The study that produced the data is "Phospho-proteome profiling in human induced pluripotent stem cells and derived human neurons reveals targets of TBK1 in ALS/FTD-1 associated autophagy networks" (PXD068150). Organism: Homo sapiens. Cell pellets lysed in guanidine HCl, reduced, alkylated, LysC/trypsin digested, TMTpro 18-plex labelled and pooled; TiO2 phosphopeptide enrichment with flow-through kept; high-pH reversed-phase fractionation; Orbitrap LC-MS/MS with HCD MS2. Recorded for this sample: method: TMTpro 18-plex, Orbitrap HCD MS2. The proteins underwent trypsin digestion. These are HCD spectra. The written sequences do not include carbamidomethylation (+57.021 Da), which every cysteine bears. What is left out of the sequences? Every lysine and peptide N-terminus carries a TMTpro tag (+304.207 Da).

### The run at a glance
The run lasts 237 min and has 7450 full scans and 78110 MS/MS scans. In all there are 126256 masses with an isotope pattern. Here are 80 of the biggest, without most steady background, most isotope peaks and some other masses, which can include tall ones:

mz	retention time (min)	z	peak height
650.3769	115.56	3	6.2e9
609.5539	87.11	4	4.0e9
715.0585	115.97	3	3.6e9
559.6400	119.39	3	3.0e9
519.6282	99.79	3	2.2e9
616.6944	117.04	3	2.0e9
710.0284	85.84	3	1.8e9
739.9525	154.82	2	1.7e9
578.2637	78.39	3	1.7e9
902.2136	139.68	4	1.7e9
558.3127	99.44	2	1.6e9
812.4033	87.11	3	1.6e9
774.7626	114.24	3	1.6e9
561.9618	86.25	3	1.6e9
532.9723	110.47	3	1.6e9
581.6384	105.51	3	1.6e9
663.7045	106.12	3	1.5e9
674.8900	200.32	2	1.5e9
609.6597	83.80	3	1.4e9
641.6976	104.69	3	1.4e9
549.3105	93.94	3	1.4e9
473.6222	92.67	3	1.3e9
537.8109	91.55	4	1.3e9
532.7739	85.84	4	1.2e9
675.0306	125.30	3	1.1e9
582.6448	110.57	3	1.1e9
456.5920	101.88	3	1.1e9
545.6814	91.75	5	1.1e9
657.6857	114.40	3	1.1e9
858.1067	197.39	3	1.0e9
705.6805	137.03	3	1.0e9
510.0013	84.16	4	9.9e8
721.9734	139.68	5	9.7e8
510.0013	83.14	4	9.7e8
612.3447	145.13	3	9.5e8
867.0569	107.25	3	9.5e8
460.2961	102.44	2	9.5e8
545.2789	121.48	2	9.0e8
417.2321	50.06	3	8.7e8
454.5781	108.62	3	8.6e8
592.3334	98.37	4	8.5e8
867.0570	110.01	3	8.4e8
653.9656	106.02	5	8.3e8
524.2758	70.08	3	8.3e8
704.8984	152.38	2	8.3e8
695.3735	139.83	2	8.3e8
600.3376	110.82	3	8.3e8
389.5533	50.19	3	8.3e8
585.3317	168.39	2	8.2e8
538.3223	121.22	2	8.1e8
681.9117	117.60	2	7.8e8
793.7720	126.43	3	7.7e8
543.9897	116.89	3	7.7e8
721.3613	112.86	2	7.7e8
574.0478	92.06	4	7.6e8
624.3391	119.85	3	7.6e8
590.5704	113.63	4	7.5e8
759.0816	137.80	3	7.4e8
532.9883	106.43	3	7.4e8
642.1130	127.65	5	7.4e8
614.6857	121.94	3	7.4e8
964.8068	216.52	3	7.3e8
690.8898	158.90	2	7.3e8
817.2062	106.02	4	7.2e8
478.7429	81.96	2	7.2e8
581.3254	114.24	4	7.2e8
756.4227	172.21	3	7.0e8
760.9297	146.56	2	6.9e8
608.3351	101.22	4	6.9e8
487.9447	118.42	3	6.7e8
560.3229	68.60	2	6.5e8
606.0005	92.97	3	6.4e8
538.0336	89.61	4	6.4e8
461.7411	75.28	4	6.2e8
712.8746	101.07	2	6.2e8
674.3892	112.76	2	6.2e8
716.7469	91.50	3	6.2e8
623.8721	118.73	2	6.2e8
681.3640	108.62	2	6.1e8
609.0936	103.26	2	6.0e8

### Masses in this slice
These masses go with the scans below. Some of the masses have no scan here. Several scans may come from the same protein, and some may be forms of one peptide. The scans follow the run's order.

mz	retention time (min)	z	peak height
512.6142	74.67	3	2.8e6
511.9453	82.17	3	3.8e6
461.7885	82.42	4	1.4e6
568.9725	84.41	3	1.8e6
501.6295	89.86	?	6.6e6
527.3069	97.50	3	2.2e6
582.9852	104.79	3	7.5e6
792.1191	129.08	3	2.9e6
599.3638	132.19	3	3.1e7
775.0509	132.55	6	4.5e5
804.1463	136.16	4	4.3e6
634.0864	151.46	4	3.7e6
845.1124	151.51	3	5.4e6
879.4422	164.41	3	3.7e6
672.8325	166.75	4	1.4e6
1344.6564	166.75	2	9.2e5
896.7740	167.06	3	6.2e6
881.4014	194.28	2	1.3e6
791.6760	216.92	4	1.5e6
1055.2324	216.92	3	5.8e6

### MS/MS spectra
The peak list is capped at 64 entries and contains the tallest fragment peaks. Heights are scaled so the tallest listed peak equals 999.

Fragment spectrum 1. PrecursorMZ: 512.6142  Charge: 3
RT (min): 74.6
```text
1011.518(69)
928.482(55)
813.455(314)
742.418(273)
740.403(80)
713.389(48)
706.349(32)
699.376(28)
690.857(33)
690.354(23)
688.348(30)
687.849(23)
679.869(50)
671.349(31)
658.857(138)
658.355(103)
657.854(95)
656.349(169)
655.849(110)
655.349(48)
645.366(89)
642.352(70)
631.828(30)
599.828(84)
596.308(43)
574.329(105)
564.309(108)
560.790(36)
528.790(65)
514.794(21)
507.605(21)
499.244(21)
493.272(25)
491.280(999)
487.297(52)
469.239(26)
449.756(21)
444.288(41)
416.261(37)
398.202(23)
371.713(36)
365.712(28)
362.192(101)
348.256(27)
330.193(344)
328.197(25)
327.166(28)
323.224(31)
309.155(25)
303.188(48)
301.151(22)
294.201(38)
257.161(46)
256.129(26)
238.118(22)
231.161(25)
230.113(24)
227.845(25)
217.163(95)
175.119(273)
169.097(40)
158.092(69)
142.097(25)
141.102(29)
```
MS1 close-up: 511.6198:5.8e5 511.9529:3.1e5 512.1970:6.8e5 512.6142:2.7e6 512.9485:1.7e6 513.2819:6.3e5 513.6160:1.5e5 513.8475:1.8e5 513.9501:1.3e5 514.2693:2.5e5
Fragment matches: 158.092 y1-NH3 | 175.119 y1 | 230.113 int(ASA) | 231.161 b1 2+ | 238.118 int(PAS-H2O) | 256.129 int(PAS) | 257.161 y2-NH3 | 301.151 int(ASAA) | 327.166 int(APAS) | 328.197 y3-NH3 | 362.192 b3 2+ | 371.713 y8 2+ | 398.202 int(PASAA) | 416.261 y4 | 469.239 int(PASAAA) | 487.297 y5 | 491.280 parent-CH4SO 3+ | 560.790 b8 2+ | 574.329 y6 | 596.308 b9 2+ | 631.828 b10 2+ | 645.366 y7 | 706.349 b3-NH3 | 742.418 y8 | 813.455 y9 | 928.482 y10 | 1011.518 y11-CH4SO
Ranked matches:
1. RM[+15.9949]DAPASAAAVR 0.99
Protein: Aflatoxin B1 aldehyde reductase member 2 (AKR7A2, O43488)

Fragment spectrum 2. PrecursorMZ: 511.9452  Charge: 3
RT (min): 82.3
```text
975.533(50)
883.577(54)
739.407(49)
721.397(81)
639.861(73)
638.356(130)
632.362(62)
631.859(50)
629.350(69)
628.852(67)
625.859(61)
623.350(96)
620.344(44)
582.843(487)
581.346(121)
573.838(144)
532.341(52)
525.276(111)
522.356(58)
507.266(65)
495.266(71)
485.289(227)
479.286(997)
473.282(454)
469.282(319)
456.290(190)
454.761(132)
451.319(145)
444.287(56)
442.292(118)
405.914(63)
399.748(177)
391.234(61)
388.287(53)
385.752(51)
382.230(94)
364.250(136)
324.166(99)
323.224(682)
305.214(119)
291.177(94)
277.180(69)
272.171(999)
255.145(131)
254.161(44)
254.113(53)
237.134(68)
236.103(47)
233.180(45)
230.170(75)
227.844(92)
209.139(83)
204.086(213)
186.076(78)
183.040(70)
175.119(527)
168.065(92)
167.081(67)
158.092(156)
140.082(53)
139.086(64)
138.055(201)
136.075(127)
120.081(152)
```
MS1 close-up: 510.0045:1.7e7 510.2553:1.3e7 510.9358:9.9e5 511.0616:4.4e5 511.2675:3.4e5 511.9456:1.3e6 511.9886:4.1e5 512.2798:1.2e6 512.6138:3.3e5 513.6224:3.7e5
Fragment matches: 158.092 y1-NH3 | 175.119 y1 | 209.139 int(HV-CO) | 237.134 int(HV) | 254.161 y2-H2O | 255.145 y2-NH3 | 272.171 y2 | 291.177 b2-NH3 2+ | 305.214 whole tag | 391.234 b4-NH3 2+ | 399.748 b4 2+ | 456.290 b5 2+ | 479.286 parent-H3PO4 3+ | 525.276 y5-H3PO4 | 581.346 b2-NH3 | 582.843 b8-H3PO4 2+ | 638.356 y6-H3PO4 | 739.407 y7-H3PO4 | 975.533 y9-H3PO4
Ranked matches:
1. RHVTLPSS[+79.9663]PR 0.98
Protein: E3 ubiquitin-protein ligase UBR4 (UBR4, Q5T4S7)

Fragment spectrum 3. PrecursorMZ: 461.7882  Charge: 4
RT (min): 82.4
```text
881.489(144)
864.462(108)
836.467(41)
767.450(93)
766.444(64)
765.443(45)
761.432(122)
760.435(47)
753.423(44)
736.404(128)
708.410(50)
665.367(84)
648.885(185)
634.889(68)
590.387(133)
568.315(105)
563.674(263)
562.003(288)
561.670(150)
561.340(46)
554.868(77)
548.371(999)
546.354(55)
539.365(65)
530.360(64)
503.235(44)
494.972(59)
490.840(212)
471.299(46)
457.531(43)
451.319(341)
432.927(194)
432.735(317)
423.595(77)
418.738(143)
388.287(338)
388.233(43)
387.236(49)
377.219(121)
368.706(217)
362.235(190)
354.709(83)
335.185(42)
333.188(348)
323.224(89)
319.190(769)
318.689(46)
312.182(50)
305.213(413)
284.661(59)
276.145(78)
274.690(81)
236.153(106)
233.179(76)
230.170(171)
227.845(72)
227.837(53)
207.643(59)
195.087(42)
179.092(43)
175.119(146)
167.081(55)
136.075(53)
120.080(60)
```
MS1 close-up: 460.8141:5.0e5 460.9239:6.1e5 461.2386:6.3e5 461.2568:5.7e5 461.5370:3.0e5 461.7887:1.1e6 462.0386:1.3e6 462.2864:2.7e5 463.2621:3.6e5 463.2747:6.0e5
Fragment matches: 120.080 immonium F | 274.690 y2 2+ | 305.213 whole tag | 451.319 y1 | 457.531 parent-NH3 4+ | 490.840 y3 2+ | 530.360 y2-H2O | 539.365 y4 2+ | 548.371 y2 | 648.885 b6 2+ | 836.467 a5 | 864.462 b5
Ranked matches:
1. FPSMPKPK 0.60
2. something unlisted 0.40
Protein: APC membrane recruitment protein 1 (AMER1, Q5JTC6), if the peptide is right

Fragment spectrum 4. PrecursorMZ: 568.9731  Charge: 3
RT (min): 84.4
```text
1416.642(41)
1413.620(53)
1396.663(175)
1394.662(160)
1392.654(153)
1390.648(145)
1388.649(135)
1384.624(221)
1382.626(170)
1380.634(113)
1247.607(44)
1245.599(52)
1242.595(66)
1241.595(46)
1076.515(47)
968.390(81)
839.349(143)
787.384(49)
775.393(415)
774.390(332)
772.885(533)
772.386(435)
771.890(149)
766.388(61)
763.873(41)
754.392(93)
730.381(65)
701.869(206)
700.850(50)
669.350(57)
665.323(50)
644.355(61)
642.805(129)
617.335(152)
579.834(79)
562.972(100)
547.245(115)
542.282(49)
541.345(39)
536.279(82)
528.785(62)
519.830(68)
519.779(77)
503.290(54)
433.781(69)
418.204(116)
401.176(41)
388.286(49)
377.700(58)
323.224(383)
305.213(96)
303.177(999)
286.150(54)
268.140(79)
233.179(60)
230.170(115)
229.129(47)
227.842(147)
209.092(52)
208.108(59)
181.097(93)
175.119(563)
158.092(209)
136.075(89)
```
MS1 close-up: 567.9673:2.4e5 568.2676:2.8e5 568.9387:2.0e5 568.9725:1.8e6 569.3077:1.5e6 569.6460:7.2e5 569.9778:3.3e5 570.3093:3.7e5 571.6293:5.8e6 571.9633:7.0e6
Fragment matches: 136.075 immonium Y | 158.092 y1-NH3 | 175.119 y1 | 229.129 y2-NH3 | 286.150 y3-NH3 | 303.177 y3 | 305.213 whole tag | 401.176 y4-NH3 | 418.204 y4 | 433.781 b2 2+ | 547.245 y5 | 562.972 parent-H2O 3+ | 579.834 b4 2+ | 644.355 b5 2+ | 701.869 b6 2+ | 730.381 b7 2+ | 839.349 y7 | 968.390 y8
Ranked matches:
1. KEYEEDGAR 0.99
Protein: Alpha-centractin (ACTR1A, P61163)

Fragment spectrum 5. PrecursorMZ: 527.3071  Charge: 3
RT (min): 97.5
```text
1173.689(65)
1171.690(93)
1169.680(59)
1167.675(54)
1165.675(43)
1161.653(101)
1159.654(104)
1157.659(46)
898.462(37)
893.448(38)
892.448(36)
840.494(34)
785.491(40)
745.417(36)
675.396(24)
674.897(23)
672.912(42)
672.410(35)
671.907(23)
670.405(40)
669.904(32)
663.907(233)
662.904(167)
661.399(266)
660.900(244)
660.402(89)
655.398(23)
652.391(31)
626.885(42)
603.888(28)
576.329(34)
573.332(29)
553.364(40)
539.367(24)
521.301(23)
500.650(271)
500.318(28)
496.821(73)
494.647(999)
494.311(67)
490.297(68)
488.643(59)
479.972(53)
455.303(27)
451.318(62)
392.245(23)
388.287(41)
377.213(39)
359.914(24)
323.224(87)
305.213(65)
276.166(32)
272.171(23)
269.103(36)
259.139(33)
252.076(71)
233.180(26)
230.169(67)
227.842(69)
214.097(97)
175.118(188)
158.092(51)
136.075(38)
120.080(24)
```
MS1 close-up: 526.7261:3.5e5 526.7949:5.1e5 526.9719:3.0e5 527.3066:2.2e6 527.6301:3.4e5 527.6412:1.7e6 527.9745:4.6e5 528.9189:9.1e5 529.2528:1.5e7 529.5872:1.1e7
Fragment matches: 158.092 y1-NH3 | 175.118 y1 | 259.139 y2-NH3 | 276.166 y2 | 305.213 whole tag | 377.213 y3 | 455.303 b3 2+ | 490.297 y4 | 494.647 parent-H3PO4 3+ | 496.821 b4-H3PO4 2+ | 521.301 parent-H2O 3+ | 553.364 b5-H3PO4 2+ | 573.332 y5-H3PO4 | 603.888 b6-H3PO4 2+ | 745.417 y7-H3PO4
Ranked matches:
1. KTAT[+79.9663]ITTR 0.95
Protein: E3 ubiquitin-protein ligase UBR4 (UBR4, Q5T4S7)

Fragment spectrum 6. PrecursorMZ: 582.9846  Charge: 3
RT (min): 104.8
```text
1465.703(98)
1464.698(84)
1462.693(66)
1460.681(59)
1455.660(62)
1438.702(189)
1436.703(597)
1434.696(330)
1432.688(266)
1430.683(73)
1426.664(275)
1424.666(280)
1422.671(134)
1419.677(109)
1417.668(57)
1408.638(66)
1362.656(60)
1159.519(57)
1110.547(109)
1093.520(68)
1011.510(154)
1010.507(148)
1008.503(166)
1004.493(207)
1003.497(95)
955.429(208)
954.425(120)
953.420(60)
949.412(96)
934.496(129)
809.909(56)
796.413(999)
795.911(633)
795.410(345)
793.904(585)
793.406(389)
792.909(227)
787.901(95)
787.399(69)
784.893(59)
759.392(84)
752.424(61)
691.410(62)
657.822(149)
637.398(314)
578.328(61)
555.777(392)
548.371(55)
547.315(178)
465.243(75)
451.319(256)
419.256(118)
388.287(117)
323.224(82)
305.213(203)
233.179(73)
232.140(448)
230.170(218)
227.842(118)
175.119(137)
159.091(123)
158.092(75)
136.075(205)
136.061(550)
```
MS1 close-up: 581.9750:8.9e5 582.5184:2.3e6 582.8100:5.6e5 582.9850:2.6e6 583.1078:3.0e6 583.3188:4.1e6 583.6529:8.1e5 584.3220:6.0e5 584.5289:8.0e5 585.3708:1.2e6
Fragment matches: 136.075 immonium Y | 159.091 immonium W | 305.213 whole tag | 419.256 b1 | 451.319 y1 | 547.315 b2 | 555.777 b6 2+ | 637.398 y2 | 752.424 y3 | 1093.520 b6-NH3 | 1110.547 b6
Ranked matches:
1. NQYREDWK 0.99
Protein: DNA topoisomerase 1 (TOP1, P11387)

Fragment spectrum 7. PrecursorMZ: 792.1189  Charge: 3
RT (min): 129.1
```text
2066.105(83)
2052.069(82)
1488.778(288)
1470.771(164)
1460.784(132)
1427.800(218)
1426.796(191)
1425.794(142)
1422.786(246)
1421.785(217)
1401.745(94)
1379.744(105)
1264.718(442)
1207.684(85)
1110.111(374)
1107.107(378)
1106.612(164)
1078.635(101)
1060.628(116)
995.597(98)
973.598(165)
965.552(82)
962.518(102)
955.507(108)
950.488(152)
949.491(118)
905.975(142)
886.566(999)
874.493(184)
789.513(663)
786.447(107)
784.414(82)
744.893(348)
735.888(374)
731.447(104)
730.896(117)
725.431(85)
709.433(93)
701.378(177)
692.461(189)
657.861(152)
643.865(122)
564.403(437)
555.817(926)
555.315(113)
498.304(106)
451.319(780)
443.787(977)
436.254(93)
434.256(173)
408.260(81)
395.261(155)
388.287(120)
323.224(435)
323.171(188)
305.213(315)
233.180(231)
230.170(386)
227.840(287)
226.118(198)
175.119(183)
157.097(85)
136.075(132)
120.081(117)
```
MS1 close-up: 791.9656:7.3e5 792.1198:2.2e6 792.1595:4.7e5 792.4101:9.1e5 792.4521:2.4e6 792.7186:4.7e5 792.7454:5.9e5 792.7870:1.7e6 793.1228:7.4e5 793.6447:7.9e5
Fragment matches: 120.081 immonium F | 226.118 int(PQ) | 305.213 whole tag | 323.171 int(PPQ) | 395.261 y4 2+ | 434.256 b1 | 436.254 int(PPQI) | 443.787 y5 2+ | 451.319 y1 | 498.304 b3 2+ | 555.817 b4 2+ | 564.403 y2 | 657.861 b6 2+ | 692.461 y3 | 701.378 b7 2+ | 735.888 b8-H2O 2+ | 744.893 b8 2+ | 784.414 b9-H2O 2+ | 786.447 parent-NH3 3+ | 789.513 y4 | 886.566 y5 | 905.975 b11 2+ | 962.518 b12 2+ | 973.598 y6 | 995.597 b3 | 1060.628 y7 | 1264.718 y9 | 1379.744 y10 | 1401.745 b7 | 1460.784 a8 | 1470.771 b8-H2O | 1488.778 b8
Ranked matches:
1. EKEN[+0.9840]GFSSPPQIK 0.99
Protein: DNA topoisomerase 1 (TOP1, P11387)

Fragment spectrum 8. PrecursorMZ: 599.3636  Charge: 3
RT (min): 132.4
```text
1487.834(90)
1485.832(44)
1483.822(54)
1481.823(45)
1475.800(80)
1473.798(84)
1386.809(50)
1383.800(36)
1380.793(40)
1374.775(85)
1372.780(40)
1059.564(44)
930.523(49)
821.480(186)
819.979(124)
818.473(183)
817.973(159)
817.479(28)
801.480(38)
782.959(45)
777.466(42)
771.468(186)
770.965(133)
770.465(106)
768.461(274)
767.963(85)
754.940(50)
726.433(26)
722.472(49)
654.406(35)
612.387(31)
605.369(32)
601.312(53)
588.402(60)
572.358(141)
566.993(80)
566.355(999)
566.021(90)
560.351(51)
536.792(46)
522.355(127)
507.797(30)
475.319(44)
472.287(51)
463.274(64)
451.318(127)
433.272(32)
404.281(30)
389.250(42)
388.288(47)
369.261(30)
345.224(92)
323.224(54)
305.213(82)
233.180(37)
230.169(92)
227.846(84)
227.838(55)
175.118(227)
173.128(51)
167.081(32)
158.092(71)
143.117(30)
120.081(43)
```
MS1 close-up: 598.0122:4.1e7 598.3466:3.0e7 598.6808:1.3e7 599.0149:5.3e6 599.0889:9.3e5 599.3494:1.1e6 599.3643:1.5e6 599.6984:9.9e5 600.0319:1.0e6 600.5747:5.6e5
Fragment matches: 158.092 y1-NH3 | 175.118 y1 | 305.213 whole tag | 345.224 y3 | 369.261 b1 2+ | 605.369 b5 2+ | 726.433 b7 2+ | 754.940 b8 2+ | 801.480 y7 | 930.523 y8 | 1059.564 y9
Ranked matches:
1. KEELTLEGIR 0.90
Protein: Eukaryotic initiation factor 4A-I (EIF4A1, P60842)

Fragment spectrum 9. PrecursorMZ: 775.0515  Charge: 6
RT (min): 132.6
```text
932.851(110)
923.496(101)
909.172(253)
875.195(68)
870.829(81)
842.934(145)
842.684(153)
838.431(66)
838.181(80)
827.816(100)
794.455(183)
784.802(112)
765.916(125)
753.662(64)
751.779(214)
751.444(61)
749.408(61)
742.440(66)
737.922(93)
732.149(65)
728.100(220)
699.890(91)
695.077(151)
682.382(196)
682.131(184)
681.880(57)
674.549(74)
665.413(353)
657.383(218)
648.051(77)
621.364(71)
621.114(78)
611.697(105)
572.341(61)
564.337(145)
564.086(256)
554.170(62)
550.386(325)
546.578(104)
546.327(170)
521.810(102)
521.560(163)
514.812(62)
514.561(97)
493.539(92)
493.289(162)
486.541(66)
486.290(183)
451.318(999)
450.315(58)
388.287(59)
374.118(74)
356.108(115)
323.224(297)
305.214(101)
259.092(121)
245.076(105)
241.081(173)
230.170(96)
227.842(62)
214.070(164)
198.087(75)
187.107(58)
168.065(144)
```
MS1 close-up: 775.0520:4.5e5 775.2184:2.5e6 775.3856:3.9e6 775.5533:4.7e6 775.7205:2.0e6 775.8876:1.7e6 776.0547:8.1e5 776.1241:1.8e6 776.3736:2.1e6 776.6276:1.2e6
Fragment matches: nothing assigned
Ranked matches: no peptide assigned

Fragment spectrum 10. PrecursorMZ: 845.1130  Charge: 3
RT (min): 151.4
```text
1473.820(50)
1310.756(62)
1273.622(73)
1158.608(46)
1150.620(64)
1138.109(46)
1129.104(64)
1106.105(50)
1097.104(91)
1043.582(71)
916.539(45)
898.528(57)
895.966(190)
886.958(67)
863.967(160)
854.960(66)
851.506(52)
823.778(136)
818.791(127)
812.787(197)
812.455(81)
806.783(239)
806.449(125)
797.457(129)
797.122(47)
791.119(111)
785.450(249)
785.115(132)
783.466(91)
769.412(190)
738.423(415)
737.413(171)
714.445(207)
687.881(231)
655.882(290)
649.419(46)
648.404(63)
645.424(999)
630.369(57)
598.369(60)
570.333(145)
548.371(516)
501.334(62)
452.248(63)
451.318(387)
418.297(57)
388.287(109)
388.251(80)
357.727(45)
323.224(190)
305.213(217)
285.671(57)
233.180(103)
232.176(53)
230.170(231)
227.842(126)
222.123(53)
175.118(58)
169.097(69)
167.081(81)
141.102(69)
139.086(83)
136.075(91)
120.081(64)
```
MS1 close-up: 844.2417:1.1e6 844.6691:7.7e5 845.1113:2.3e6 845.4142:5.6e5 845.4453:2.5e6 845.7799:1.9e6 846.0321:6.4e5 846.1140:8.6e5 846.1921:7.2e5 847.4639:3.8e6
Fragment matches: 120.081 immonium F | 136.075 immonium Y | 305.213 whole tag | 357.727 y4-H3PO4 2+ | 451.318 y1 | 452.248 b1 | 501.334 b2-CH4SO | 548.371 y2 | 630.369 b5 2+ | 645.424 y3 | 648.404 b3-CH4SO | 687.881 b6 2+ | 714.445 y4-H3PO4 | 769.412 b7 2+ | 812.455 parent-H3PO4 3+ | 812.787 parent-H3PO4 3+ isotope | 823.778 parent-CH4SO 3+ | 895.966 b10-H3PO4 2+ | 898.528 y6-H3PO4 | 1310.756 b6-CH4SO | 1473.820 b7-CH4SO
Ranked matches:
1. M[+15.9949]LFKDDYPSS[+79.9663]PPK 0.98
Protein: SUMO-conjugating enzyme UBC9 (UBE2I, P63279)

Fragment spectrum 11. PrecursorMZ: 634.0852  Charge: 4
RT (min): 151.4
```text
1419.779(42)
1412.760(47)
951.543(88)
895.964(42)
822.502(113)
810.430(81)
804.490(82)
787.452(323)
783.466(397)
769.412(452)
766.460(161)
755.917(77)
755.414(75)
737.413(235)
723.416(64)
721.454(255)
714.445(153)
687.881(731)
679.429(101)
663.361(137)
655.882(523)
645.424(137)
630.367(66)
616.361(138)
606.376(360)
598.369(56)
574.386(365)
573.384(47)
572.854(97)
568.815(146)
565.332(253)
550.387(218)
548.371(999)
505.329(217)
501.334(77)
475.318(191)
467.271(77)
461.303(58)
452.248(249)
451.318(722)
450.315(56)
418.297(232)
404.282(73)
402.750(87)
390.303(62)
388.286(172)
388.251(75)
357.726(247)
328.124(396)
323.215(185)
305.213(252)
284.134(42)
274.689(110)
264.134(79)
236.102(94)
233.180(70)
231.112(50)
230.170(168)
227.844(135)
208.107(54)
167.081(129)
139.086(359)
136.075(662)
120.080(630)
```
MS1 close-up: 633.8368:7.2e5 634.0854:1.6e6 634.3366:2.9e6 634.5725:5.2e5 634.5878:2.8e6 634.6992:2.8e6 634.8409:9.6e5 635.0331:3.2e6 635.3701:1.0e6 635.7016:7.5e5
Same neutral mass as scan 10, in a different charge state and at about the same time. Shared peaks include scan 10's b1, b5 2+, b6 2+, b7 2+, y1, y2 and y3.
Fragment matches: 120.080 immonium F | 136.075 immonium Y | 274.689 y2 2+ | 305.213 whole tag | 323.215 y3 2+ | 357.726 y4-H3PO4 2+ | 451.318 y1 | 452.248 b1 | 501.334 b2-CH4SO | 548.371 y2 | 565.332 b2 | 572.854 b4 2+ | 630.367 b5 2+ | 645.424 y3 | 663.361 int(KDD) | 687.881 b6 2+ | 714.445 y4-H3PO4 | 769.412 b7 2+ | 810.430 int(FKDD) | 895.964 b10-H3PO4 2+
Ranked matches:
1. M[+15.9949]LFKDDYPSS[+79.9663]PPK 0.98
Protein: SUMO-conjugating enzyme UBC9 (UBE2I, P63279)
Further peaks fit a co-eluting peptide: VAVFTENASEVK (3+, m/z 634.70): 475.318 b2 | 550.387 y2 | 574.386 b3 | 679.429 y3 | 721.454 b4 | 766.460 y4 | 822.502 b5 | 951.543 b6

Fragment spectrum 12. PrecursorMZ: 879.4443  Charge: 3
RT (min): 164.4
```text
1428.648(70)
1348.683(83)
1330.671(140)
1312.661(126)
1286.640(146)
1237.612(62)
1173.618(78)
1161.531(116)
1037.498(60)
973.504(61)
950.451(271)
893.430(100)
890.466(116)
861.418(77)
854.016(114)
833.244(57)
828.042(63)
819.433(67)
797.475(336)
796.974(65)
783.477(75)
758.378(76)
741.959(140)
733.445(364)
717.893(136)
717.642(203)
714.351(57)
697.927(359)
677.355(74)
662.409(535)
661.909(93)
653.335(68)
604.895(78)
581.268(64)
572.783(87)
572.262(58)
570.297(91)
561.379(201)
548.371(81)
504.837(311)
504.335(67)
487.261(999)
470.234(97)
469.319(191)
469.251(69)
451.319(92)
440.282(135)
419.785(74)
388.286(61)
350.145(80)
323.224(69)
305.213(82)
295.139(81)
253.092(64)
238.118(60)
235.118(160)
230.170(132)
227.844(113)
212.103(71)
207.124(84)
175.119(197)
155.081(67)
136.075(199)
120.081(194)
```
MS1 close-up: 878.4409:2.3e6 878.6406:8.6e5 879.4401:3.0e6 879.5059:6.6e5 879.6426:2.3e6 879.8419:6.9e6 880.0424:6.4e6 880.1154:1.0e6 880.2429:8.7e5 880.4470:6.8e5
Fragment matches: 175.119 y1 | 305.213 whole tag | 677.355 b3 | 819.433 y7 | 890.466 y8 | 893.430 b5 | 950.451 b6 | 973.504 y9-CH4SO | 1037.498 y9 | 1173.618 y11-CH4SO | 1237.612 y11 | 1286.640 b10
Ranked matches:
1. GWETDGPPAALSIM[+15.9949]AQSTSIQR 0.90
Protein: E3 ubiquitin-protein ligase UBR4 (UBR4, Q5T4S7)

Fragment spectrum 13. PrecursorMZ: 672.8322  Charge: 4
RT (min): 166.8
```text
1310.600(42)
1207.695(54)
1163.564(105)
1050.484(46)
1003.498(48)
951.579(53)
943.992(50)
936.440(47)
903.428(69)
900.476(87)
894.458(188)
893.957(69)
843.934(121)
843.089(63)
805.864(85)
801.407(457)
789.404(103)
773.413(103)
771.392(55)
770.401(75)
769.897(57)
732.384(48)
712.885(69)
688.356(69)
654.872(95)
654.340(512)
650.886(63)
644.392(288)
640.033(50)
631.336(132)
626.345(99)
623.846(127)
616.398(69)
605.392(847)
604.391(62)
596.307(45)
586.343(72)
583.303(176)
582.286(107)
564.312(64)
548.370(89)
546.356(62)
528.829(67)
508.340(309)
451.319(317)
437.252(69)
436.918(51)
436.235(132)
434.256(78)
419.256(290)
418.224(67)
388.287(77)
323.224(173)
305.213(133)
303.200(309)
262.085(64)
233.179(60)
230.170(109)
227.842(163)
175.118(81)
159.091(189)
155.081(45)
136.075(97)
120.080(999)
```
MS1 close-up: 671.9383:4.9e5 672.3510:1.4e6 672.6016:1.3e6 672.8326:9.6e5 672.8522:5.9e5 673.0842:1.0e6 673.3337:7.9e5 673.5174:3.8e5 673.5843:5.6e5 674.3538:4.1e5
Fragment matches: 159.091 immonium W | 303.200 y3 2+ | 305.213 whole tag | 419.256 b1 | 451.319 y1 | 508.340 y2 | 605.392 y3 | 631.336 b3 | 688.356 b4 | 771.392 b5-H2O | 789.404 b5 | 936.440 b6 | 1050.484 b7 | 1163.564 b8 | 1310.600 b9
Ranked matches:
1. NPDGTM[+15.9949]NLM[+15.9949]NWECAIPGK 0.99
Protein: SUMO-conjugating enzyme UBC9 (UBE2I, P63279)

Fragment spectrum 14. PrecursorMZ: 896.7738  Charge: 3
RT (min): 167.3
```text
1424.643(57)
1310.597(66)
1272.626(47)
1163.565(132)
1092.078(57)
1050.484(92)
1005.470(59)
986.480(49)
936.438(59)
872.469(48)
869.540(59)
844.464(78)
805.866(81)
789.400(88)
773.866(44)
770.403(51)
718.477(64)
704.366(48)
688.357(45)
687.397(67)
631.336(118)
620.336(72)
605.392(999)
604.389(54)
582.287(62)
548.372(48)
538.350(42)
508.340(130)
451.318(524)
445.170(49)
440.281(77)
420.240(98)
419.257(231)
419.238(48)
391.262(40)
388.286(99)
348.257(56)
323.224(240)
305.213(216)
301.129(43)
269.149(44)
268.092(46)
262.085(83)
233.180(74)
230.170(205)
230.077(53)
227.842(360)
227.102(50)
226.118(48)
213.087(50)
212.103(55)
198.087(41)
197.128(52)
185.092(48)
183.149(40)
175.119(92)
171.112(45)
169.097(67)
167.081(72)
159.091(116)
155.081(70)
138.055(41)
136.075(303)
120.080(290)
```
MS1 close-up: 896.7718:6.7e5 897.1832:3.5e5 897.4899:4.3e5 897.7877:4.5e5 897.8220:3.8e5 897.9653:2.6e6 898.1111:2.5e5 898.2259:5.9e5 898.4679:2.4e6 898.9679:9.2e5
Same neutral mass as scan 13, at another charge and at about the same time. The peaks in common include scan 13's b5, b6, b7, b8, b9, y1, y2 and y3.
Fragment matches: 155.081 int(PG) | 159.091 immonium W | 185.092 int(PD-CO) | 213.087 int(PD) | 262.085 int(M[+15.9949]N) | 301.129 int(NW) | 305.213 whole tag | 391.262 a1 | 419.257 b1 | 451.318 y1 | 508.340 y2 | 605.392 y3 | 631.336 b3 | 688.357 b4 | 718.477 y4 | 789.400 b5 | 936.438 b6 | 986.480 b7-CH4SO | 1050.484 b7 | 1163.565 b8 | 1310.597 b9 | 1424.643 b10
Ranked matches:
1. NPDGTM[+15.9949]NLM[+15.9949]NWECAIPGK 0.99
Protein: SUMO-conjugating enzyme UBC9 (UBE2I, P63279)

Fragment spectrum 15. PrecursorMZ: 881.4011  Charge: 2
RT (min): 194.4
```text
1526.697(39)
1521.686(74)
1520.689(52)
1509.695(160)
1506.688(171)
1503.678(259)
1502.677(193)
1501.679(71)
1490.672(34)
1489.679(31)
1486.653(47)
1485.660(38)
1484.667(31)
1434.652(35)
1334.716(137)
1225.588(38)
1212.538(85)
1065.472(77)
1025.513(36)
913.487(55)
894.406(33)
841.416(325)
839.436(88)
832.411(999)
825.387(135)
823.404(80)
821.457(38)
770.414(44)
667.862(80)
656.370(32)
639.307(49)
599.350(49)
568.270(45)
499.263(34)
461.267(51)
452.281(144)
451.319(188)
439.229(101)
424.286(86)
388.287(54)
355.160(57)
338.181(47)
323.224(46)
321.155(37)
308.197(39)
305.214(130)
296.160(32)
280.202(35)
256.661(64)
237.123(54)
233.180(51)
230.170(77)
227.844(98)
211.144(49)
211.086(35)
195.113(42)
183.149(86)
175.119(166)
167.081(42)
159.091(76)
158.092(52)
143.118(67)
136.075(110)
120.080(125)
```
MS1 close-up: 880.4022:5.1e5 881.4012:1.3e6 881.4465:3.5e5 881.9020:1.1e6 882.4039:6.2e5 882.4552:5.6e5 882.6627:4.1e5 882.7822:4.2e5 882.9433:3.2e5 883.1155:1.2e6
Fragment matches: 120.080 immonium F | 136.075 immonium Y | 158.092 y1-NH3 | 159.091 immonium W | 175.119 y1 | 305.214 whole tag | 321.155 y2-NH3 | 338.181 y2 | 424.286 a1 | 439.229 y3 | 452.281 b1 | 568.270 y4 | 599.350 b2 | 639.307 y5 | 656.370 b3 | 770.414 b4 | 825.387 y6 | 832.411 parent-H3PO4 2+ | 839.436 b5-H3PO4 | 894.406 y7-H3PO4 | 1025.513 b6-H3PO4 | 1065.472 y9-H3PO4 | 1212.538 y10-H3PO4 | 1225.588 b8-H3PO4
Ranked matches:
1. FFGNS[+79.9663]WAETYR 0.99
Protein: Aflatoxin B1 aldehyde reductase member 2 (AKR7A2, O43488)

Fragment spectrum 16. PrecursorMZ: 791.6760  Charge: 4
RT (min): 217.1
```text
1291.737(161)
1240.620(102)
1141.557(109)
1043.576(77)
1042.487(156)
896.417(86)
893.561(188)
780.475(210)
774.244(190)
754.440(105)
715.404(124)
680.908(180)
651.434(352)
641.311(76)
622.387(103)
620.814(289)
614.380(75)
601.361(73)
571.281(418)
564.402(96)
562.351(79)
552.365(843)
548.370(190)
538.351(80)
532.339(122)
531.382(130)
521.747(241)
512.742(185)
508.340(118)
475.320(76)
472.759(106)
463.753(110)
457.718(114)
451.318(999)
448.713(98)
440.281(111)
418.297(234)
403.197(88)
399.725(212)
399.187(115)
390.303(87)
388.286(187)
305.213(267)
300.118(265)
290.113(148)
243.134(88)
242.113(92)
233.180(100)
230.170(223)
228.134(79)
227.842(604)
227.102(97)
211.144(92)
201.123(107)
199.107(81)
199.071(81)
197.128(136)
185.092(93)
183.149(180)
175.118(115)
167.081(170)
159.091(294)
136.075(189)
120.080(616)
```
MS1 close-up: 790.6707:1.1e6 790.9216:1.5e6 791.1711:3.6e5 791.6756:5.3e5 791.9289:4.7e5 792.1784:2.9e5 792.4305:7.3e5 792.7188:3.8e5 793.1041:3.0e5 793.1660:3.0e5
Fragment matches: 300.118 int(PSD) | 305.213 whole tag | 390.303 a1 | 399.187 int(PSDV) | 418.297 b1 | 451.318 y1 | 532.339 b2 | 552.365 y2 | 601.361 b3-H3PO4 | 641.311 int(PSDVLE) | 651.434 y3 | 715.404 b4-H3PO4 | 780.475 y4 | 893.561 y5 | 896.417 b5-H2O | 1042.487 b6 | 1043.576 b7-H3PO4 | 1141.557 b7 | 1240.620 b8 | 1291.737 y9
Ranked matches:
1. LNS[+79.9663]NTQVVLLSATM[+15.9949]PSDVLEVTK 0.98
Protein: Eukaryotic initiation factor 4A-I (EIF4A1, P60842)

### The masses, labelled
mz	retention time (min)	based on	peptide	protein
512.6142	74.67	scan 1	RM[+15.9949]DAPASAAAVR	AKR7A2
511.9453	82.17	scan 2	RHVTLPSS[+79.9663]PR	UBR4
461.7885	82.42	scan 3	FPSMPKPK (uncertain)	AMER1, if the peptide is right
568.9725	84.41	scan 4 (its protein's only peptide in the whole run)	KEYEEDGAR	ACTR1A (rests on one peptide)
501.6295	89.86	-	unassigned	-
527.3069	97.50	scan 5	KTAT[+79.9663]ITTR	UBR4
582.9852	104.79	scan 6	NQYREDWK	TOP1
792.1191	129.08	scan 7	EKEN[+0.9840]GFSSPPQIK	TOP1
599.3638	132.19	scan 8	KEELTLEGIR	EIF4A1
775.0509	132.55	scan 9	unassigned	-
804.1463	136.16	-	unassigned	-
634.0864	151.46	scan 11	M[+15.9949]LFKDDYPSS[+79.9663]PPK	UBE2I
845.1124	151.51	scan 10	M[+15.9949]LFKDDYPSS[+79.9663]PPK	UBE2I
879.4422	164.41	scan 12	GWETDGPPAALSIM[+15.9949]AQSTSIQR	UBR4
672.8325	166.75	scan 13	NPDGTM[+15.9949]NLM[+15.9949]NWECAIPGK	UBE2I
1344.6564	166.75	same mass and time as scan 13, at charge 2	NPDGTM[+15.9949]NLM[+15.9949]NWECAIPGK	UBE2I
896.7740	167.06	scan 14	NPDGTM[+15.9949]NLM[+15.9949]NWECAIPGK	UBE2I
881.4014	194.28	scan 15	FFGNS[+79.9663]WAETYR	AKR7A2
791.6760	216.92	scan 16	LNS[+79.9663]NTQVVLLSATM[+15.9949]PSDVLEVTK	EIF4A1
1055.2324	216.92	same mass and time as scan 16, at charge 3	LNS[+79.9663]NTQVVLLSATM[+15.9949]PSDVLEVTK	EIF4A1

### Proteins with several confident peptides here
- Scans 1 and 15: 2 peptides of Aflatoxin B1 aldehyde reductase member 2 (AKR7A2, O43488). These scans cover residues 50-61 and 251-261 of its 359 residues.
- Scans 2, 5 and 12: 3 peptides of E3 ubiquitin-protein ligase UBR4 (UBR4, Q5T4S7). These scans cover residues 499-520, 2273-2280 and 2712-2721 of its 5183 residues.
- Scans 6 and 7: 2 peptides of DNA topoisomerase 1 (TOP1, P11387). These scans cover residues 105-117 and 459-466 of its 765 residues.
- Scans 8 and 16: 2 peptides of Eukaryotic initiation factor 4A-I (EIF4A1, P60842). These scans cover residues 203-225 and 238-247 of its 406 residues.
- Scans 10, 11, 13 and 14: 2 peptides of SUMO-conjugating enzyme UBC9 (UBE2I, P63279). These scans cover residues 31-48 and 62-74 of its 158 residues.